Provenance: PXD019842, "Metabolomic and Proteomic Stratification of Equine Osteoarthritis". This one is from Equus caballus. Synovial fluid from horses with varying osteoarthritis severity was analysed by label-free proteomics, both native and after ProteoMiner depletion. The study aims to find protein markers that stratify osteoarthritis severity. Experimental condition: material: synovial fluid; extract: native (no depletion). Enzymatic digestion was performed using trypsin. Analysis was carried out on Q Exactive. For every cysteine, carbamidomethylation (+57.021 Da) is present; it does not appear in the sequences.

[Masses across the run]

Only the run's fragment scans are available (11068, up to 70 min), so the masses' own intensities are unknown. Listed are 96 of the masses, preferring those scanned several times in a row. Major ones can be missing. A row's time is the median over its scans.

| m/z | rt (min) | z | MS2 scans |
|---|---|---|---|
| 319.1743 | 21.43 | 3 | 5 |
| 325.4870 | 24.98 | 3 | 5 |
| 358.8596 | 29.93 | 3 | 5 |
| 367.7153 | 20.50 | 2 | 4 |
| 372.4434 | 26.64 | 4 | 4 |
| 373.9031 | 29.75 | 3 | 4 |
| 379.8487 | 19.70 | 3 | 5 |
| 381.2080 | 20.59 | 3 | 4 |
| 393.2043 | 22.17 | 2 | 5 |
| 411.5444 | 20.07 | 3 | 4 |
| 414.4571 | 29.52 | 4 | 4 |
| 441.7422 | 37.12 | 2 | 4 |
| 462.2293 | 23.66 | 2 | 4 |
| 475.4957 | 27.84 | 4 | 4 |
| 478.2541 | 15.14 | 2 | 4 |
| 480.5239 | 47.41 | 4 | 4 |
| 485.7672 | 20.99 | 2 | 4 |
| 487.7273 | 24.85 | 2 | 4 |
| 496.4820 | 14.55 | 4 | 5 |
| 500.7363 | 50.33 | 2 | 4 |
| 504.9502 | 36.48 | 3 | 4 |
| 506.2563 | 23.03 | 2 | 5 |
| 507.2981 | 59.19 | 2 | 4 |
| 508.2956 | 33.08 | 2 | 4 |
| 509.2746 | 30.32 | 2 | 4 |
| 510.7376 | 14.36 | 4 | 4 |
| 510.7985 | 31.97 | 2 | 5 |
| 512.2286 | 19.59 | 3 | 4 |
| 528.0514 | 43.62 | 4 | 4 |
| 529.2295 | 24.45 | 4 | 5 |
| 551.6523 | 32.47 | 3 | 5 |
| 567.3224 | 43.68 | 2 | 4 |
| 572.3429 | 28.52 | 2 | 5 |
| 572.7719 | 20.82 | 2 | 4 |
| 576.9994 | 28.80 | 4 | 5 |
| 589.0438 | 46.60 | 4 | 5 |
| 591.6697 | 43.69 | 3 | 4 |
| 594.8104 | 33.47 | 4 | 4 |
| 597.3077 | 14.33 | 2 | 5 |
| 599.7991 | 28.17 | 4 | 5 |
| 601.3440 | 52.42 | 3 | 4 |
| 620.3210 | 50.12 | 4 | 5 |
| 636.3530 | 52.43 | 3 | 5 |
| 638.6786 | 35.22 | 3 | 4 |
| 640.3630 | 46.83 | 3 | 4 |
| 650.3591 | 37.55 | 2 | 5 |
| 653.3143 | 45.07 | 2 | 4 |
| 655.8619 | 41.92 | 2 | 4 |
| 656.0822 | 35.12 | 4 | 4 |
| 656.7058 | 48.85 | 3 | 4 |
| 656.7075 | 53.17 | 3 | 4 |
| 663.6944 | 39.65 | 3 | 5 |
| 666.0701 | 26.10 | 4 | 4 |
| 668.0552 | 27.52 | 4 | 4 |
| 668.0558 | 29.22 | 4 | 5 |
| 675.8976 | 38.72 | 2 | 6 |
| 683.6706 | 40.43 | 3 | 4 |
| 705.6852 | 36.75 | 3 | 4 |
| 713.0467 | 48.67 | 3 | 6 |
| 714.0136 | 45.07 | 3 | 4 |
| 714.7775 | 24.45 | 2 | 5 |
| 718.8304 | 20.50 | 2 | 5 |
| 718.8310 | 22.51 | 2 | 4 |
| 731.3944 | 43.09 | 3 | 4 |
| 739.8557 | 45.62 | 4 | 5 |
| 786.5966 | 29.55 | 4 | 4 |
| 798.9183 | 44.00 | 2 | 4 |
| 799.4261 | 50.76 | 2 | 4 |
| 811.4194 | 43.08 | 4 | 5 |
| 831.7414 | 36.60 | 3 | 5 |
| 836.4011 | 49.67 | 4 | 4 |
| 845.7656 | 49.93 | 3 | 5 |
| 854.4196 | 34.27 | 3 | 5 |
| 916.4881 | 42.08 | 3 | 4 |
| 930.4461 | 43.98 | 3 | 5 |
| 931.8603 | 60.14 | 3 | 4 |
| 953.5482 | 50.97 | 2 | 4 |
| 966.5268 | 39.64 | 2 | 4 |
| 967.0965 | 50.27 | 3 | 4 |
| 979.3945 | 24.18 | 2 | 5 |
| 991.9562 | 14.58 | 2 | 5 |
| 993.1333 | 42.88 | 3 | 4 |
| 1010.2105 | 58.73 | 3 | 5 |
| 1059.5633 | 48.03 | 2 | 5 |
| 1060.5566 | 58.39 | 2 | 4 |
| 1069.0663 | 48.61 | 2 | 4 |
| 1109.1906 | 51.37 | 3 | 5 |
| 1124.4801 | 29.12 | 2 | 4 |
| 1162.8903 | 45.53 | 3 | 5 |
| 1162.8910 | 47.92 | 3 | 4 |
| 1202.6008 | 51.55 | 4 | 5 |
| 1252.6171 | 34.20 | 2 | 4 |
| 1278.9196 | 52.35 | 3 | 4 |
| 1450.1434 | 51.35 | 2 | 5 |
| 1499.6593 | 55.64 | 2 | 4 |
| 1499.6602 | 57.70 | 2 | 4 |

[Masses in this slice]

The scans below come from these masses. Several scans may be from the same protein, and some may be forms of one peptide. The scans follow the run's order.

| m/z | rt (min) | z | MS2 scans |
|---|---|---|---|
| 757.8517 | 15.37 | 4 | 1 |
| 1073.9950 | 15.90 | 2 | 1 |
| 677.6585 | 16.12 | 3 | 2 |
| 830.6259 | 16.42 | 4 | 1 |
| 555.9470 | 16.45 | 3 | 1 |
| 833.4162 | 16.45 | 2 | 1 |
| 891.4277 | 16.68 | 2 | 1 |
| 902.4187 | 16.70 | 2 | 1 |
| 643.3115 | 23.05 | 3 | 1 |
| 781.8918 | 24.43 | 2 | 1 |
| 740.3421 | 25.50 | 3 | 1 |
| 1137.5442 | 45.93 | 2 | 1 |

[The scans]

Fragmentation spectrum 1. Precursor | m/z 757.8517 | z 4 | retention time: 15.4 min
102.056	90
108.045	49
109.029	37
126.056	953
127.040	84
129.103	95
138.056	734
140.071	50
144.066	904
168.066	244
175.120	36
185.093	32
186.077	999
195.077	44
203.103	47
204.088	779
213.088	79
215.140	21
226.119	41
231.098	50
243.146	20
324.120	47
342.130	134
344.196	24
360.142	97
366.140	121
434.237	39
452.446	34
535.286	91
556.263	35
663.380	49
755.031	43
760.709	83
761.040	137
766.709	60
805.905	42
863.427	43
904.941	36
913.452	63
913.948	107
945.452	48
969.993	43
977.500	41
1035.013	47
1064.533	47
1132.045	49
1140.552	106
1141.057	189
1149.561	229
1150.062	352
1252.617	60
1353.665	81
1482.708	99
What each peak is: y1+ +R (175.12); y4+ +TSA (434.24); y5+ +T (535.29); y6+ +K (663.38); y9+ +ANE (977.50); y10+ +S (1064.53); y12+ +ST (1252.62); y13+ +T (1353.67); y14+ +E (1482.71); y15++ +K (805.91); y17++ +TN (913.45); y18++ +I (969.99); b2+ +ET (231.10); b3+ +E (360.14); b8+ (945.45); y17-NH3++ (904.94); b2-H2O+ (213.09); b3-H2O+ (342.13); b5-H2O+ (556.26); a1+ (102.06); a2+ (203.10); HexNAc fragment (138.06); HexNAc fragment (144.07); HexNAc-2H2O (168.07); HexNAc-H2O (186.08); HexNAc (204.09); HexHexNAc (366.14); Y0+++ (766.71); Y0++ (1149.56); internal-IT (215.14); internal-NK (243.15); internal-TNK (344.20); y17++ isotope (913.95); Y0++ isotope (1150.06)
Peptide call: ETEITNKETSTSANEKTTSAR, carrying O-linked sugar of composition HexNAc2Hex2 (+730.264 Da) at an undetermined site
Certainty: 0.90
From: Uncharacterized protein (A0A9L0SX36)

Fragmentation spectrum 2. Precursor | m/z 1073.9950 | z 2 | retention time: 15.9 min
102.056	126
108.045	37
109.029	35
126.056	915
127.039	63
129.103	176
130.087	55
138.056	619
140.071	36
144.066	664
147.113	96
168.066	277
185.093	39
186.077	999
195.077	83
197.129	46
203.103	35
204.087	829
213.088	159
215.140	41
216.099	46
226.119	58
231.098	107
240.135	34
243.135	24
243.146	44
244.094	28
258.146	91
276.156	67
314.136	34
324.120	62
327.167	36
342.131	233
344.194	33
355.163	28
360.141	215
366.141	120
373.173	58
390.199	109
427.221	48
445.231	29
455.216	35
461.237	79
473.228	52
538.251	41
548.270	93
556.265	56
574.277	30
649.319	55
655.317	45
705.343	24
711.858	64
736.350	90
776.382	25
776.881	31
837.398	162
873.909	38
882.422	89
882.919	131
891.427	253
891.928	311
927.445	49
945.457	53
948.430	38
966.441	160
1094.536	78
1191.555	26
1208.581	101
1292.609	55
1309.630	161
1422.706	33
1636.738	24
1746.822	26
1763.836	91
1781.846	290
What each peak is: y1+ +K (147.11); y2+ +E (276.16); y3+ +N (390.20); y4+ +A (461.24); y5+ +S (548.27); y6+ +T (649.32); y7+ +S (736.35); y8+ +T (837.40); y9+ +E (966.44); y10+ +K (1094.54); y11+ +N (1208.58); y12+ +T (1309.63); y12++ (655.32); y13+ +I (1422.71); y13++ (711.86); y14++ +E (776.38); b2+ +ET (231.10); b3+ +E (360.14); b4+ +I (473.23); b5+ +T (574.28); b8+ +NKE (945.46); y1-H2O+ (129.10); y1-NH3+ (130.09); y2-H2O+ (258.15); y3-NH3+ (373.17); y9-H2O+ (948.43); y11-NH3+ (1191.56); y12-NH3+ (1292.61); b2-H2O+ (213.09); b3-H2O+ (342.13); b4-H2O+ (455.22); b5-H2O+ (556.27); b8-H2O+ (927.45); a1+ (102.06); a2+ (203.10); a4+ (445.23); HexNAc fragment (138.06); HexNAc fragment (144.07); HexNAc-2H2O (168.07); HexNAc-H2O (186.08); HexNAc (204.09); HexHexNAc (366.14); Y0++ (891.43); Y0+ (1781.85); internal-IT-H2O (197.13); internal-IT (215.14); internal-TN (216.10); internal-EI (243.14); internal-NK (243.15); internal-NE (244.09); internal-TNK (344.19); y14++ isotope (776.88); Y0++ isotope (891.93)
Peptide call: ETEITNKETSTSANEK and O-linked sugar of composition HexNAc1Hex1 (+365.132 Da), position not fixed by the fragments
Certainty: 0.90
From: Uncharacterized protein (A0A9L0SX36)

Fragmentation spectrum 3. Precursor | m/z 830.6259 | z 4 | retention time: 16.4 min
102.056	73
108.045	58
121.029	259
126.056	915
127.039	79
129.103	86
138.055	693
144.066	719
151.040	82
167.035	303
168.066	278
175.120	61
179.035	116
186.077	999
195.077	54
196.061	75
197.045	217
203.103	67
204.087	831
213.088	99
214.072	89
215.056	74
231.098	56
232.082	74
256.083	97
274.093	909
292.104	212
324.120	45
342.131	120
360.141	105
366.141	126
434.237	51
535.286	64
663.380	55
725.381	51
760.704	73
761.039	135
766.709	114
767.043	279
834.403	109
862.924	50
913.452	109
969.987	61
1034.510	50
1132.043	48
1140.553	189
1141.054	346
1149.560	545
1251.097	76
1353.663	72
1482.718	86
What each peak is: y1+ +R (175.12); y4+ +TSA (434.24); y5+ +T (535.29); y6+ +K (663.38); y13+ (1353.66); y14+ +E (1482.72); y16++ +NK (862.92); y17++ +T (913.45); y18++ +I (969.99); y19++ +E (1034.51); b2+ +ET (231.10); b3+ +E (360.14); b2-H2O+ (213.09); b3-H2O+ (342.13); a1+ (102.06); a2+ (203.10); HexNAc fragment (138.06); HexNAc fragment (144.07); HexNAc-2H2O (168.07); HexNAc-H2O (186.08); HexNAc (204.09); NeuAc-H2O (274.09); NeuAc (292.10); HexHexNAc (366.14); Y0+++ (766.71); Y1+++ (834.40); Y0++ (1149.56); Y1++ (1251.10); Y0+++ isotope (767.04)
Peptide call: ETEITNKETSTSANEKTTSAR, carrying O-linked sugar of composition HexNAc2Hex2NeuAc1 (+1021.360 Da) at an undetermined site
Certainty: 0.90
From: Uncharacterized protein (A0A9L0SX36)

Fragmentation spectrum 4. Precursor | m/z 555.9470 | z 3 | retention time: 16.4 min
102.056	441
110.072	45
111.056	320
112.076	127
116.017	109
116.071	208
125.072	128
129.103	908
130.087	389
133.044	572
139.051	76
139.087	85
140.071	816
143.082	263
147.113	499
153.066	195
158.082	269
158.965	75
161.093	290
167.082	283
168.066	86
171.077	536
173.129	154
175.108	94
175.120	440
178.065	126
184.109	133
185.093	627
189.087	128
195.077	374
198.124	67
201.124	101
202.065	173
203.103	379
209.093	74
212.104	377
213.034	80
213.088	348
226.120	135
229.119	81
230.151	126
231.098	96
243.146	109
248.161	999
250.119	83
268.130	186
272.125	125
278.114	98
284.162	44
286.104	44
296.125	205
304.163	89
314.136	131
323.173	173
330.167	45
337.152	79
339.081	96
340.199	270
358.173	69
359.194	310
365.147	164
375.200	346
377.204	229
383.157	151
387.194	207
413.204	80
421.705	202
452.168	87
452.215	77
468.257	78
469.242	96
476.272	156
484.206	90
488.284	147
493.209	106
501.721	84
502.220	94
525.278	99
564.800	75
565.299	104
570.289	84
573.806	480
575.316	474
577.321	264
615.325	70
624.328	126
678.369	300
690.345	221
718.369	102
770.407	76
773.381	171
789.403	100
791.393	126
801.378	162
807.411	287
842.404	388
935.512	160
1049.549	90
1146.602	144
What each peak is: y1+ +K (147.11); y2+ +T (248.16); y3+ +E (377.20); y4+ +V (476.27); y5+ +T (577.32); y6+ +T (678.37); y7+ +E (807.41); y8+ +K (935.51); y8++ (468.26); y9+ +N (1049.55); y9++ (525.28); y10+ +P (1146.60); y10++ (573.81); y11++ +T (624.33); y13++ +TS (718.37); b2+ +ET (231.10); y1-H2O+ (129.10); y1-NH3+ (130.09); y2-H2O+ (230.15); y2-NH3++ (116.07); y3-H2O+ (359.19); y7-H2O+ (789.40); y10-H2O++ (564.80); y11-H2O++ (615.33); b2-H2O+ (213.09); b3-H2O+ (314.14); b5-H2O+ (502.22); a1+ (102.06); a2+ (203.10); internal-TVE (330.17); internal-PNK (340.20); internal-PNKE (469.24); internal-PNKET (570.29); y10-H2O++ isotope (565.30)
Peptide call: ETTSTPNKETTVETK
Certainty: 0.99
From: Uncharacterized protein (A0A9L0SX36)

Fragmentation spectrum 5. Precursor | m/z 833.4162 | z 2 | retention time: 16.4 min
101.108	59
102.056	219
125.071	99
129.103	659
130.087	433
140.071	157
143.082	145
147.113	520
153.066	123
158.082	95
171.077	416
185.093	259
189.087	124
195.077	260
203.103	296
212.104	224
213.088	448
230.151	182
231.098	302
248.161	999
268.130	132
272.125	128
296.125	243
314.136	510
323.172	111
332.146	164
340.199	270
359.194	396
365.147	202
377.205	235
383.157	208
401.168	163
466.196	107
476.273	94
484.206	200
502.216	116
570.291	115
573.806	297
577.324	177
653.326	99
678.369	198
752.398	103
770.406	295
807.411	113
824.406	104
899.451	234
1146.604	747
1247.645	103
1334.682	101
Same neutral mass as scan 4, at another charge and at about the same time. The peaks in common include scan 4's y2+, y3+, y4+, y5+, y6+, y7+, y10+ and y10++.
What each peak is: y1+ +K (147.11); y2+ +T (248.16); y3+ +E (377.21); y4+ +V (476.27); y5+ +T (577.32); y6+ +T (678.37); y7+ +E (807.41); y10+ +PNK (1146.60); y10++ (573.81); y11+ +T (1247.65); y12+ +S (1334.68); b2+ +ET (231.10); b3+ +T (332.15); y1-H2O+ (129.10); y1-NH3+ (130.09); y2-H2O+ (230.15); y3-H2O+ (359.19); b2-H2O+ (213.09); b3-H2O+ (314.14); b4-H2O+ (401.17); b5-H2O+ (502.22); a1+ (102.06); a2+ (203.10); precursor-H2O++ (824.41); internal-TS-H2O (171.08); internal-TS (189.09); internal-PN (212.10); internal-PNK (340.20); internal-PNKET (570.29); Imm-K (101.11)
Peptide call: ETTSTPNKETTVETK
Certainty: 0.99
From: Uncharacterized protein (A0A9L0SX36)

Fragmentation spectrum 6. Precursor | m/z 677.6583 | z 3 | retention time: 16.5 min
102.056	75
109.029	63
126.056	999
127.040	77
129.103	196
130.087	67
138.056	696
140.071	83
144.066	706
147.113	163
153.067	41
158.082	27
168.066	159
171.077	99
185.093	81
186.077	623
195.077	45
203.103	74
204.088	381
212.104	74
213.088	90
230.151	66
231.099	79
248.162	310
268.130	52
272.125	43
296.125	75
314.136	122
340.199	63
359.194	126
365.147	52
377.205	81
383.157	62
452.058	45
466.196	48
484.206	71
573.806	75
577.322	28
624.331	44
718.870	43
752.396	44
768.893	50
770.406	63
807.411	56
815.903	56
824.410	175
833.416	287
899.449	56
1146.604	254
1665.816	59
What each peak is: y1+ +K (147.11); y2+ +T (248.16); y3+ +E (377.21); y5+ +TV (577.32); y7+ +ET (807.41); y10+ +PNK (1146.60); y10++ (573.81); y11++ +T (624.33); y14++ +TTS (768.89); b2+ +ET (231.10); y1-H2O+ (129.10); y1-NH3+ (130.09); y2-H2O+ (230.15); y3-H2O+ (359.19); b2-H2O+ (213.09); b3-H2O+ (314.14); a1+ (102.06); a2+ (203.10); HexNAc fragment (138.06); HexNAc fragment (144.07); HexNAc-2H2O (168.07); HexNAc-H2O (186.08); HexNAc (204.09); Y0++ (833.42); Y0+ (1665.82); internal-PN (212.10); internal-PNK (340.20)
Peptide call: ETTSTPNKETTVETK with O-linked sugar of composition HexNAc1Hex1 (+365.132 Da); the site is not settled
Certainty: 0.90
From: Uncharacterized protein (A0A9L0SX36)

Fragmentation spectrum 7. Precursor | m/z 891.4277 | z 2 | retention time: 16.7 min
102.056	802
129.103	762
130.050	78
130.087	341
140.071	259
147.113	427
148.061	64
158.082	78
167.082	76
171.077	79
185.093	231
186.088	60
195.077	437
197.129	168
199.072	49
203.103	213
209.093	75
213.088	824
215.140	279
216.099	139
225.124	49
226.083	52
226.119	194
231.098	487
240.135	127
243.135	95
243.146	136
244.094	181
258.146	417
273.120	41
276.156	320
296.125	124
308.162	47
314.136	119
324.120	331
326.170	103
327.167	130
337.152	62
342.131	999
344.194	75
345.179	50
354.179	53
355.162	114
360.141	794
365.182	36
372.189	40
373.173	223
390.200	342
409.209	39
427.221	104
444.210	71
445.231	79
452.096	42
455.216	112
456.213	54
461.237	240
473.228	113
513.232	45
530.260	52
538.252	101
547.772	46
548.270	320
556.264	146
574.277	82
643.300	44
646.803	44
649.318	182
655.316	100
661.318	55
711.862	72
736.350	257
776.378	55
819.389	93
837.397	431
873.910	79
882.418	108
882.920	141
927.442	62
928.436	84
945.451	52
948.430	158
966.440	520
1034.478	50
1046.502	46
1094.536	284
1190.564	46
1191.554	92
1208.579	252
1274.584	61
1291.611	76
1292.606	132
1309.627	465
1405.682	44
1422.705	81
What each peak is: y1+ +K (147.11); y2+ +E (276.16); y3+ +N (390.20); y4+ +A (461.24); y5+ +S (548.27); y6+ +T (649.32); y7+ +S (736.35); y8+ +T (837.40); y9+ +E (966.44); y10+ +K (1094.54); y10++ (547.77); y11+ +N (1208.58); y12+ +T (1309.63); y12++ (655.32); y13+ +I (1422.71); y13++ (711.86); y14++ +E (776.38); b2+ +ET (231.10); b3+ +E (360.14); b4+ +I (473.23); b5+ +T (574.28); b8+ +NKE (945.45); b9+ +T (1046.50); b12++ +STS (661.32); y1-H2O+ (129.10); y1-NH3+ (130.09); y2-H2O+ (258.15); y3-H2O+ (372.19); y3-NH3+ (373.17); y4-NH3+ (444.21); y5-H2O+ (530.26); y8-H2O+ (819.39); y9-H2O+ (948.43); y11-H2O+ (1190.56); y11-NH3+ (1191.55); y12-H2O+ (1291.61); y12-NH3+ (1292.61); y12-NH3++ (646.80); y13-NH3+ (1405.68); b2-H2O+ (213.09); b3-H2O+ (342.13); b4-H2O+ (455.22); b5-H2O+ (556.26); b8-H2O+ (927.44); b8-NH3+ (928.44); a1+ (102.06); a2+ (203.10); a4+ (445.23); precursor-H2O++ (882.42); precursor-NH3++ (882.92); internal-AN (186.09); internal-IT-H2O (197.13); internal-IT (215.14); internal-TN (216.10); internal-EI-H2O (225.12); internal-NE-H2O (226.08); internal-EI (243.14); internal-NK (243.15); internal-NE (244.09); internal-SAN (273.12); internal-TNK (344.19)
Peptide call: ETEITNKETSTSANEK
Certainty: 0.99
From: Uncharacterized protein (A0A9L0SX36)

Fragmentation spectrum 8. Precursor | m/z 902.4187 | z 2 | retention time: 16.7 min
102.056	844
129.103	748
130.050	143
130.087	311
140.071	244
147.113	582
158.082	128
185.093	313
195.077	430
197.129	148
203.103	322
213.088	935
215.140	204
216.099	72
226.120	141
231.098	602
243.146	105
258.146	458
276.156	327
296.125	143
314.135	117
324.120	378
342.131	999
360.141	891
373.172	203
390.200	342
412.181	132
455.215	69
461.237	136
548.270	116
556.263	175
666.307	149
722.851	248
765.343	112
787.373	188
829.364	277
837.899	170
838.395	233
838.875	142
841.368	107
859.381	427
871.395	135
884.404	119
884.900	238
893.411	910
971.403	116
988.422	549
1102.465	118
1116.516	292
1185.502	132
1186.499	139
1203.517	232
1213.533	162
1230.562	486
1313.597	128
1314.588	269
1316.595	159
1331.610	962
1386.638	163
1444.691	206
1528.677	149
Compared with scan 7, this peptide measures about 21.98 Da heavier. Recurring here: that scan's b2+, b3+, y1+, y2+, y3+, y4+ and y5+. Moved by the same mass, divided by the ion's charge: that scan's y9+ to 988.42, y10+ to 1116.52, y11+ to 1230.56, y12+ to 1331.61, y12++ to 666.31.
What each peak is: y1+ +K (147.11); y2+ +E (276.16); y3+ +N (390.20); y4+ +A (461.24); y5+ +S (548.27); y9+ (988.42); y10+ +K (1116.52); y11+ +N (1230.56); y12+ +T (1331.61); y12++ (666.31); y13+ +I (1444.69); y13++ (722.85); y14++ +E (787.37); y15++ +T (837.90); b2+ +ET (231.10); b3+ +E (360.14); b14+ (1528.68); b15++ +E (829.36); y1-H2O+ (129.10); y1-NH3+ (130.09); y2-H2O+ (258.15); y3-NH3+ (373.17); y9-NH3+ (971.40); y11-NH3+ (1213.53); y12-H2O+ (1313.60); y12-NH3+ (1314.59); b2-H2O+ (213.09); b3-H2O+ (342.13); b4-H2O+ (455.22); b5-H2O+ (556.26); a1+ (102.06); a2+ (203.10); precursor-H2O++ (893.41); internal-IT-H2O (197.13); internal-IT (215.14); internal-TN (216.10); internal-NK (243.15); y15++ isotope (838.40)
Peptide call: ETEITNKETSTSANEK and a sodium ion in place of a proton (+21.982 Da), position not fixed by the fragments
Certainty: 0.90
From: Uncharacterized protein (A0A9L0SX36)

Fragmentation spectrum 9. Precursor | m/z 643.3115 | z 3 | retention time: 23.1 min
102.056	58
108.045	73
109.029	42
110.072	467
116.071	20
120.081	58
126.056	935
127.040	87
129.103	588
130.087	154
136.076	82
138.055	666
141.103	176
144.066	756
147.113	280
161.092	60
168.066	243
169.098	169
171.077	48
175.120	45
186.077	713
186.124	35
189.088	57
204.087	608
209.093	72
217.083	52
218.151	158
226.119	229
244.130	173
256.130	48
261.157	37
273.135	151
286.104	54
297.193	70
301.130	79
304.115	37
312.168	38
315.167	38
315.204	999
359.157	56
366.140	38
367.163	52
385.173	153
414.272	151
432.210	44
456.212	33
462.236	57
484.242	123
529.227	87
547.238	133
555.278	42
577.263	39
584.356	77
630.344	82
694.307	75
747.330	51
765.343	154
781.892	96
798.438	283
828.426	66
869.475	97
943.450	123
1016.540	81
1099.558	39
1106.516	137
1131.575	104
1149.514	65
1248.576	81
What each peak is: y1+ +K (147.11); y2+ +A (218.15); y3+ +P (315.20); y4+ +V (414.27); y6+ +SE (630.34); y8+ +PA (798.44); y9+ +A (869.48); y10+ +F (1016.54); y11+ +D (1131.58); b2+ +TS (189.09); b3+ +D (304.12); b4+ +K (432.21); b5+ +D (547.24); b6+ +F (694.31); b7+ +A (765.34); b11+ (1149.51); b12+ +V (1248.58); y1-H2O+ (129.10); y1-NH3+ (130.09); y3-H2O+ (297.19); b2-H2O+ (171.08); b3-H2O+ (286.10); b5-H2O+ (529.23); b7-H2O+ (747.33); a2+ (161.09); HexNAc fragment (138.06); HexNAc fragment (144.07); HexNAc-2H2O (168.07); HexNAc-H2O (186.08); HexNAc (204.09); HexHexNAc (366.14); Y0++ (781.89); internal-AP-CO (141.10); internal-AP (169.10); internal-SE (217.08); internal-DK (244.13); internal-PAS (256.13); internal-DKD (359.16); internal-PASE (385.17); internal-KDFA (462.24); internal-PASEV (484.24); Imm-E (102.06); Imm-F (120.08)
Peptide call: TSDKDFAPASEVPAK + O-linked sugar of composition HexNAc1Hex1 (+365.132 Da) (site open)
Certainty: 0.90
From: Uncharacterized protein (A0A9L0SX36)

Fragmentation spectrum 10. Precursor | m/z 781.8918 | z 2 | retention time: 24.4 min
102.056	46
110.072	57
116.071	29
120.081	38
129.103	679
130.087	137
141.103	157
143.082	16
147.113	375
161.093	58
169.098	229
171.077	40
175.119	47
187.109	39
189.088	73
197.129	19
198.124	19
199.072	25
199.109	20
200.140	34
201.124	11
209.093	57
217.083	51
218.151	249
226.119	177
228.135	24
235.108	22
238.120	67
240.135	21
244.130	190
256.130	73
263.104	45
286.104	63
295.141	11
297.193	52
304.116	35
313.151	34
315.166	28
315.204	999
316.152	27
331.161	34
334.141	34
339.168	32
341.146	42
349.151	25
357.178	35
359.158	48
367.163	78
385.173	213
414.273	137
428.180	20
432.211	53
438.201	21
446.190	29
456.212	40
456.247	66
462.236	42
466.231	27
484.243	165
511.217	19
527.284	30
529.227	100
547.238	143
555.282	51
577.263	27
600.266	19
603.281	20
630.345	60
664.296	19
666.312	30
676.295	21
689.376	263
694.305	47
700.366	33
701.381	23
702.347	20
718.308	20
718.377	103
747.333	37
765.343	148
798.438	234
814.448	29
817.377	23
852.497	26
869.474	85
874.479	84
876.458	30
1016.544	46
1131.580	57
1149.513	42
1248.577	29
What each peak is: y1+ +K (147.11); y2+ +A (218.15); y3+ +P (315.20); y4+ +V (414.27); y6+ +SE (630.35); y7+ +A (701.38); y8+ +P (798.44); y9+ +A (869.47); y10+ +F (1016.54); y11+ +D (1131.58); b2+ +TS (189.09); b3+ +D (304.12); b4+ +K (432.21); b5+ +D (547.24); b6+ +F (694.31); b7+ +A (765.34); b11+ (1149.51); b12+ +V (1248.58); y1-H2O+ (129.10); y1-NH3+ (130.09); y2-H2O+ (200.14); y2-NH3+ (201.12); y3-H2O+ (297.19); b2-H2O+ (171.08); b3-H2O+ (286.10); b5-H2O+ (529.23); b6-H2O+ (676.30); b7-H2O+ (747.33); a2+ (161.09); a6+ (666.31); internal-AP-CO (141.10); internal-AP (169.10); internal-VP (197.13); internal-SE-H2O (199.07); internal-SE (217.08); internal-DF-CO (235.11); internal-PAS-H2O (238.12); internal-APA (240.14); internal-DK (244.13); internal-PAS (256.13); internal-DF (263.10); internal-SDK-H2O (313.15); internal-SEV (316.15); internal-SDK (331.16); internal-DFA (334.14); internal-DKD (359.16); internal-PASE (385.17); internal-SDKD (446.19); internal-KDFA (462.24); internal-PASEV (484.24); Imm-E (102.06); Imm-F (120.08)
Peptide call: TSDKDFAPASEVPAK
Certainty: 0.99
From: Uncharacterized protein (A0A9L0SX36)

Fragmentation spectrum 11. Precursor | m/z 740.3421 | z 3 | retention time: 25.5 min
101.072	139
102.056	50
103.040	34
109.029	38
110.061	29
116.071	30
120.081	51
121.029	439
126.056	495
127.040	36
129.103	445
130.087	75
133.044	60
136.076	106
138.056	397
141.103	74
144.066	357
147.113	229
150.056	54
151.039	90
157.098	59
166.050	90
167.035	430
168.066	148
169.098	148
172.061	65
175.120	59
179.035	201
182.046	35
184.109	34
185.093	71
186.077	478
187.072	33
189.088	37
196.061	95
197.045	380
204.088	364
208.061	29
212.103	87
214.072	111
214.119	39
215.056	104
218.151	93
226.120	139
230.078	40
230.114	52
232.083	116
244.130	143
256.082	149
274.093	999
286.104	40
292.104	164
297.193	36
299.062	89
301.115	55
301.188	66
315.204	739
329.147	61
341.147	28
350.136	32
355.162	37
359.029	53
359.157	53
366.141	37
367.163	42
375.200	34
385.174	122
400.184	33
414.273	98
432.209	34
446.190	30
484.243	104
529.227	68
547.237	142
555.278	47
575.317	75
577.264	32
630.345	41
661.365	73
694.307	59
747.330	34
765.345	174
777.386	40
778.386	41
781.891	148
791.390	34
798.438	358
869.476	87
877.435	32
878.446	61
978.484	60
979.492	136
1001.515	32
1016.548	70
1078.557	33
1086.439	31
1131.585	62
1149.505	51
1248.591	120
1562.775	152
What each peak is: y1+ +K (147.11); y2+ +A (218.15); y3+ +P (315.20); y4+ +V (414.27); y6+ +SE (630.35); y8+ +PA (798.44); y9+ +A (869.48); y10+ +F (1016.55); b2+ +TS (189.09); b4+ +DK (432.21); b5+ +D (547.24); b6+ +F (694.31); b7+ +A (765.35); b11+ (1149.51); y1-H2O+ (129.10); y1-NH3+ (130.09); y3-H2O+ (297.19); b3-H2O+ (286.10); b5-H2O+ (529.23); b7-H2O+ (747.33); HexNAc fragment (138.06); HexNAc fragment (144.07); HexNAc-2H2O (168.07); HexNAc-H2O (186.08); HexNAc (204.09); NeuAc-H2O (274.09); NeuAc (292.10); HexHexNAc (366.14); Y0++ (781.89); Y0+ (1562.78); internal-AP-CO (141.10); internal-AP (169.10); internal-DK (244.13); internal-DKD (359.16); internal-PASE (385.17); internal-SDKD (446.19); internal-PASEV (484.24); Imm-E (102.06); Imm-F (120.08)
Peptide call: TSDKDFAPASEVPAK + O-linked sugar of composition HexNAc1Hex1NeuAc1 (+656.228 Da) (site open)
Certainty: 0.90
From: Uncharacterized protein (A0A9L0SX36)

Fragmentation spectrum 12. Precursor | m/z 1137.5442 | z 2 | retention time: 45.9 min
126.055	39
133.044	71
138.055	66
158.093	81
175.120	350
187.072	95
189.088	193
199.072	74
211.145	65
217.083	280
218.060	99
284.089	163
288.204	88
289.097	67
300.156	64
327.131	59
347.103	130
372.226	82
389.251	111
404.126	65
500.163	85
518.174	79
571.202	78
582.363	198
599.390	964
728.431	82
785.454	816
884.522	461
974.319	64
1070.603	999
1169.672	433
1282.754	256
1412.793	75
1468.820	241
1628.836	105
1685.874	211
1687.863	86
What each peak is: y1+ +R (175.12); y2+ +L (288.20); y3+ +T (389.25); y5+ +PL (599.39); y6+ +E (728.43); y7+ +G (785.45); y8+ +V (884.52); y9+ +W (1070.60); y10+ +V (1169.67); y11+ +L (1282.75); y13+ +GE (1468.82); y15+ +GC (1685.87); b2+ +SE (217.08); b5+ +EGD (518.17); y1-NH3+ (158.09); y3-NH3+ (372.23); y5-NH3+ (582.36); b2-H2O+ (199.07); b5-H2O+ (500.16); b6-H2O+ (571.20); b10-H2O+ (974.32); a2+ (189.09); internal-EG (187.07); internal-PL (211.15); internal-GC (218.06); internal-AGC (289.10); internal-GEL (300.16); internal-CGE (347.10); internal-DAGC (404.13); Imm-C(cam) (133.04)
Peptide call: SEEGDAGCGELVWVGEPLTLR
Certainty: 0.99
From: Myocilin (MYOC, F6QKR7)

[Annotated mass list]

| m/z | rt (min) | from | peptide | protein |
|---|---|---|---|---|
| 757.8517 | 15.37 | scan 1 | ETEITNKETSTSANEKTTSAR with O-linked sugar of composition HexNAc2Hex2 (+730.264 Da) (unlocalised) | Uncharacterized protein (A0A9L0SX36) |
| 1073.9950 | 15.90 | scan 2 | ETEITNKETSTSANEK with O-linked sugar of composition HexNAc1Hex1 (+365.132 Da) (unlocalised) | Uncharacterized protein (A0A9L0SX36) |
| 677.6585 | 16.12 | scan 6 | ETTSTPNKETTVETK plus O-linked sugar of composition HexNAc1Hex1 (+365.132 Da), site not determined | Uncharacterized protein (A0A9L0SX36) |
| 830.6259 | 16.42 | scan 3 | ETEITNKETSTSANEKTTSAR and O-linked sugar of composition HexNAc2Hex2NeuAc1 (+1021.360 Da), position not fixed by the fragments | Uncharacterized protein (A0A9L0SX36) |
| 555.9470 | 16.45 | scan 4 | ETTSTPNKETTVETK | Uncharacterized protein (A0A9L0SX36) |
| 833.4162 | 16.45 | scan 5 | ETTSTPNKETTVETK | Uncharacterized protein (A0A9L0SX36) |
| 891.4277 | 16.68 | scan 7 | ETEITNKETSTSANEK | Uncharacterized protein (A0A9L0SX36) |
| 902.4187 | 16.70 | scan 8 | ETEITNKETSTSANEK, carrying a sodium ion in place of a proton (+21.982 Da) at an undetermined site | Uncharacterized protein (A0A9L0SX36) |
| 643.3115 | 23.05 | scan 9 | TSDKDFAPASEVPAK + O-linked sugar of composition HexNAc1Hex1 (+365.132 Da) (site open) | Uncharacterized protein (A0A9L0SX36) |
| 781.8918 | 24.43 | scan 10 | TSDKDFAPASEVPAK | Uncharacterized protein (A0A9L0SX36) |
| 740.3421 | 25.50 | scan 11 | TSDKDFAPASEVPAK with O-linked sugar of composition HexNAc1Hex1NeuAc1 (+656.228 Da); the site is not settled | Uncharacterized protein (A0A9L0SX36) |
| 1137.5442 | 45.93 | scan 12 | SEEGDAGCGELVWVGEPLTLR | MYOC |

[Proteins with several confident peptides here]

- Scans 1, 2, 3, 4, 5, 6, 7, 8, 9, 10 and 11: 4 peptides of Uncharacterized protein (A0A9L0SX36). These scans cover residues 140-175 and 181-195 of its 813 residues.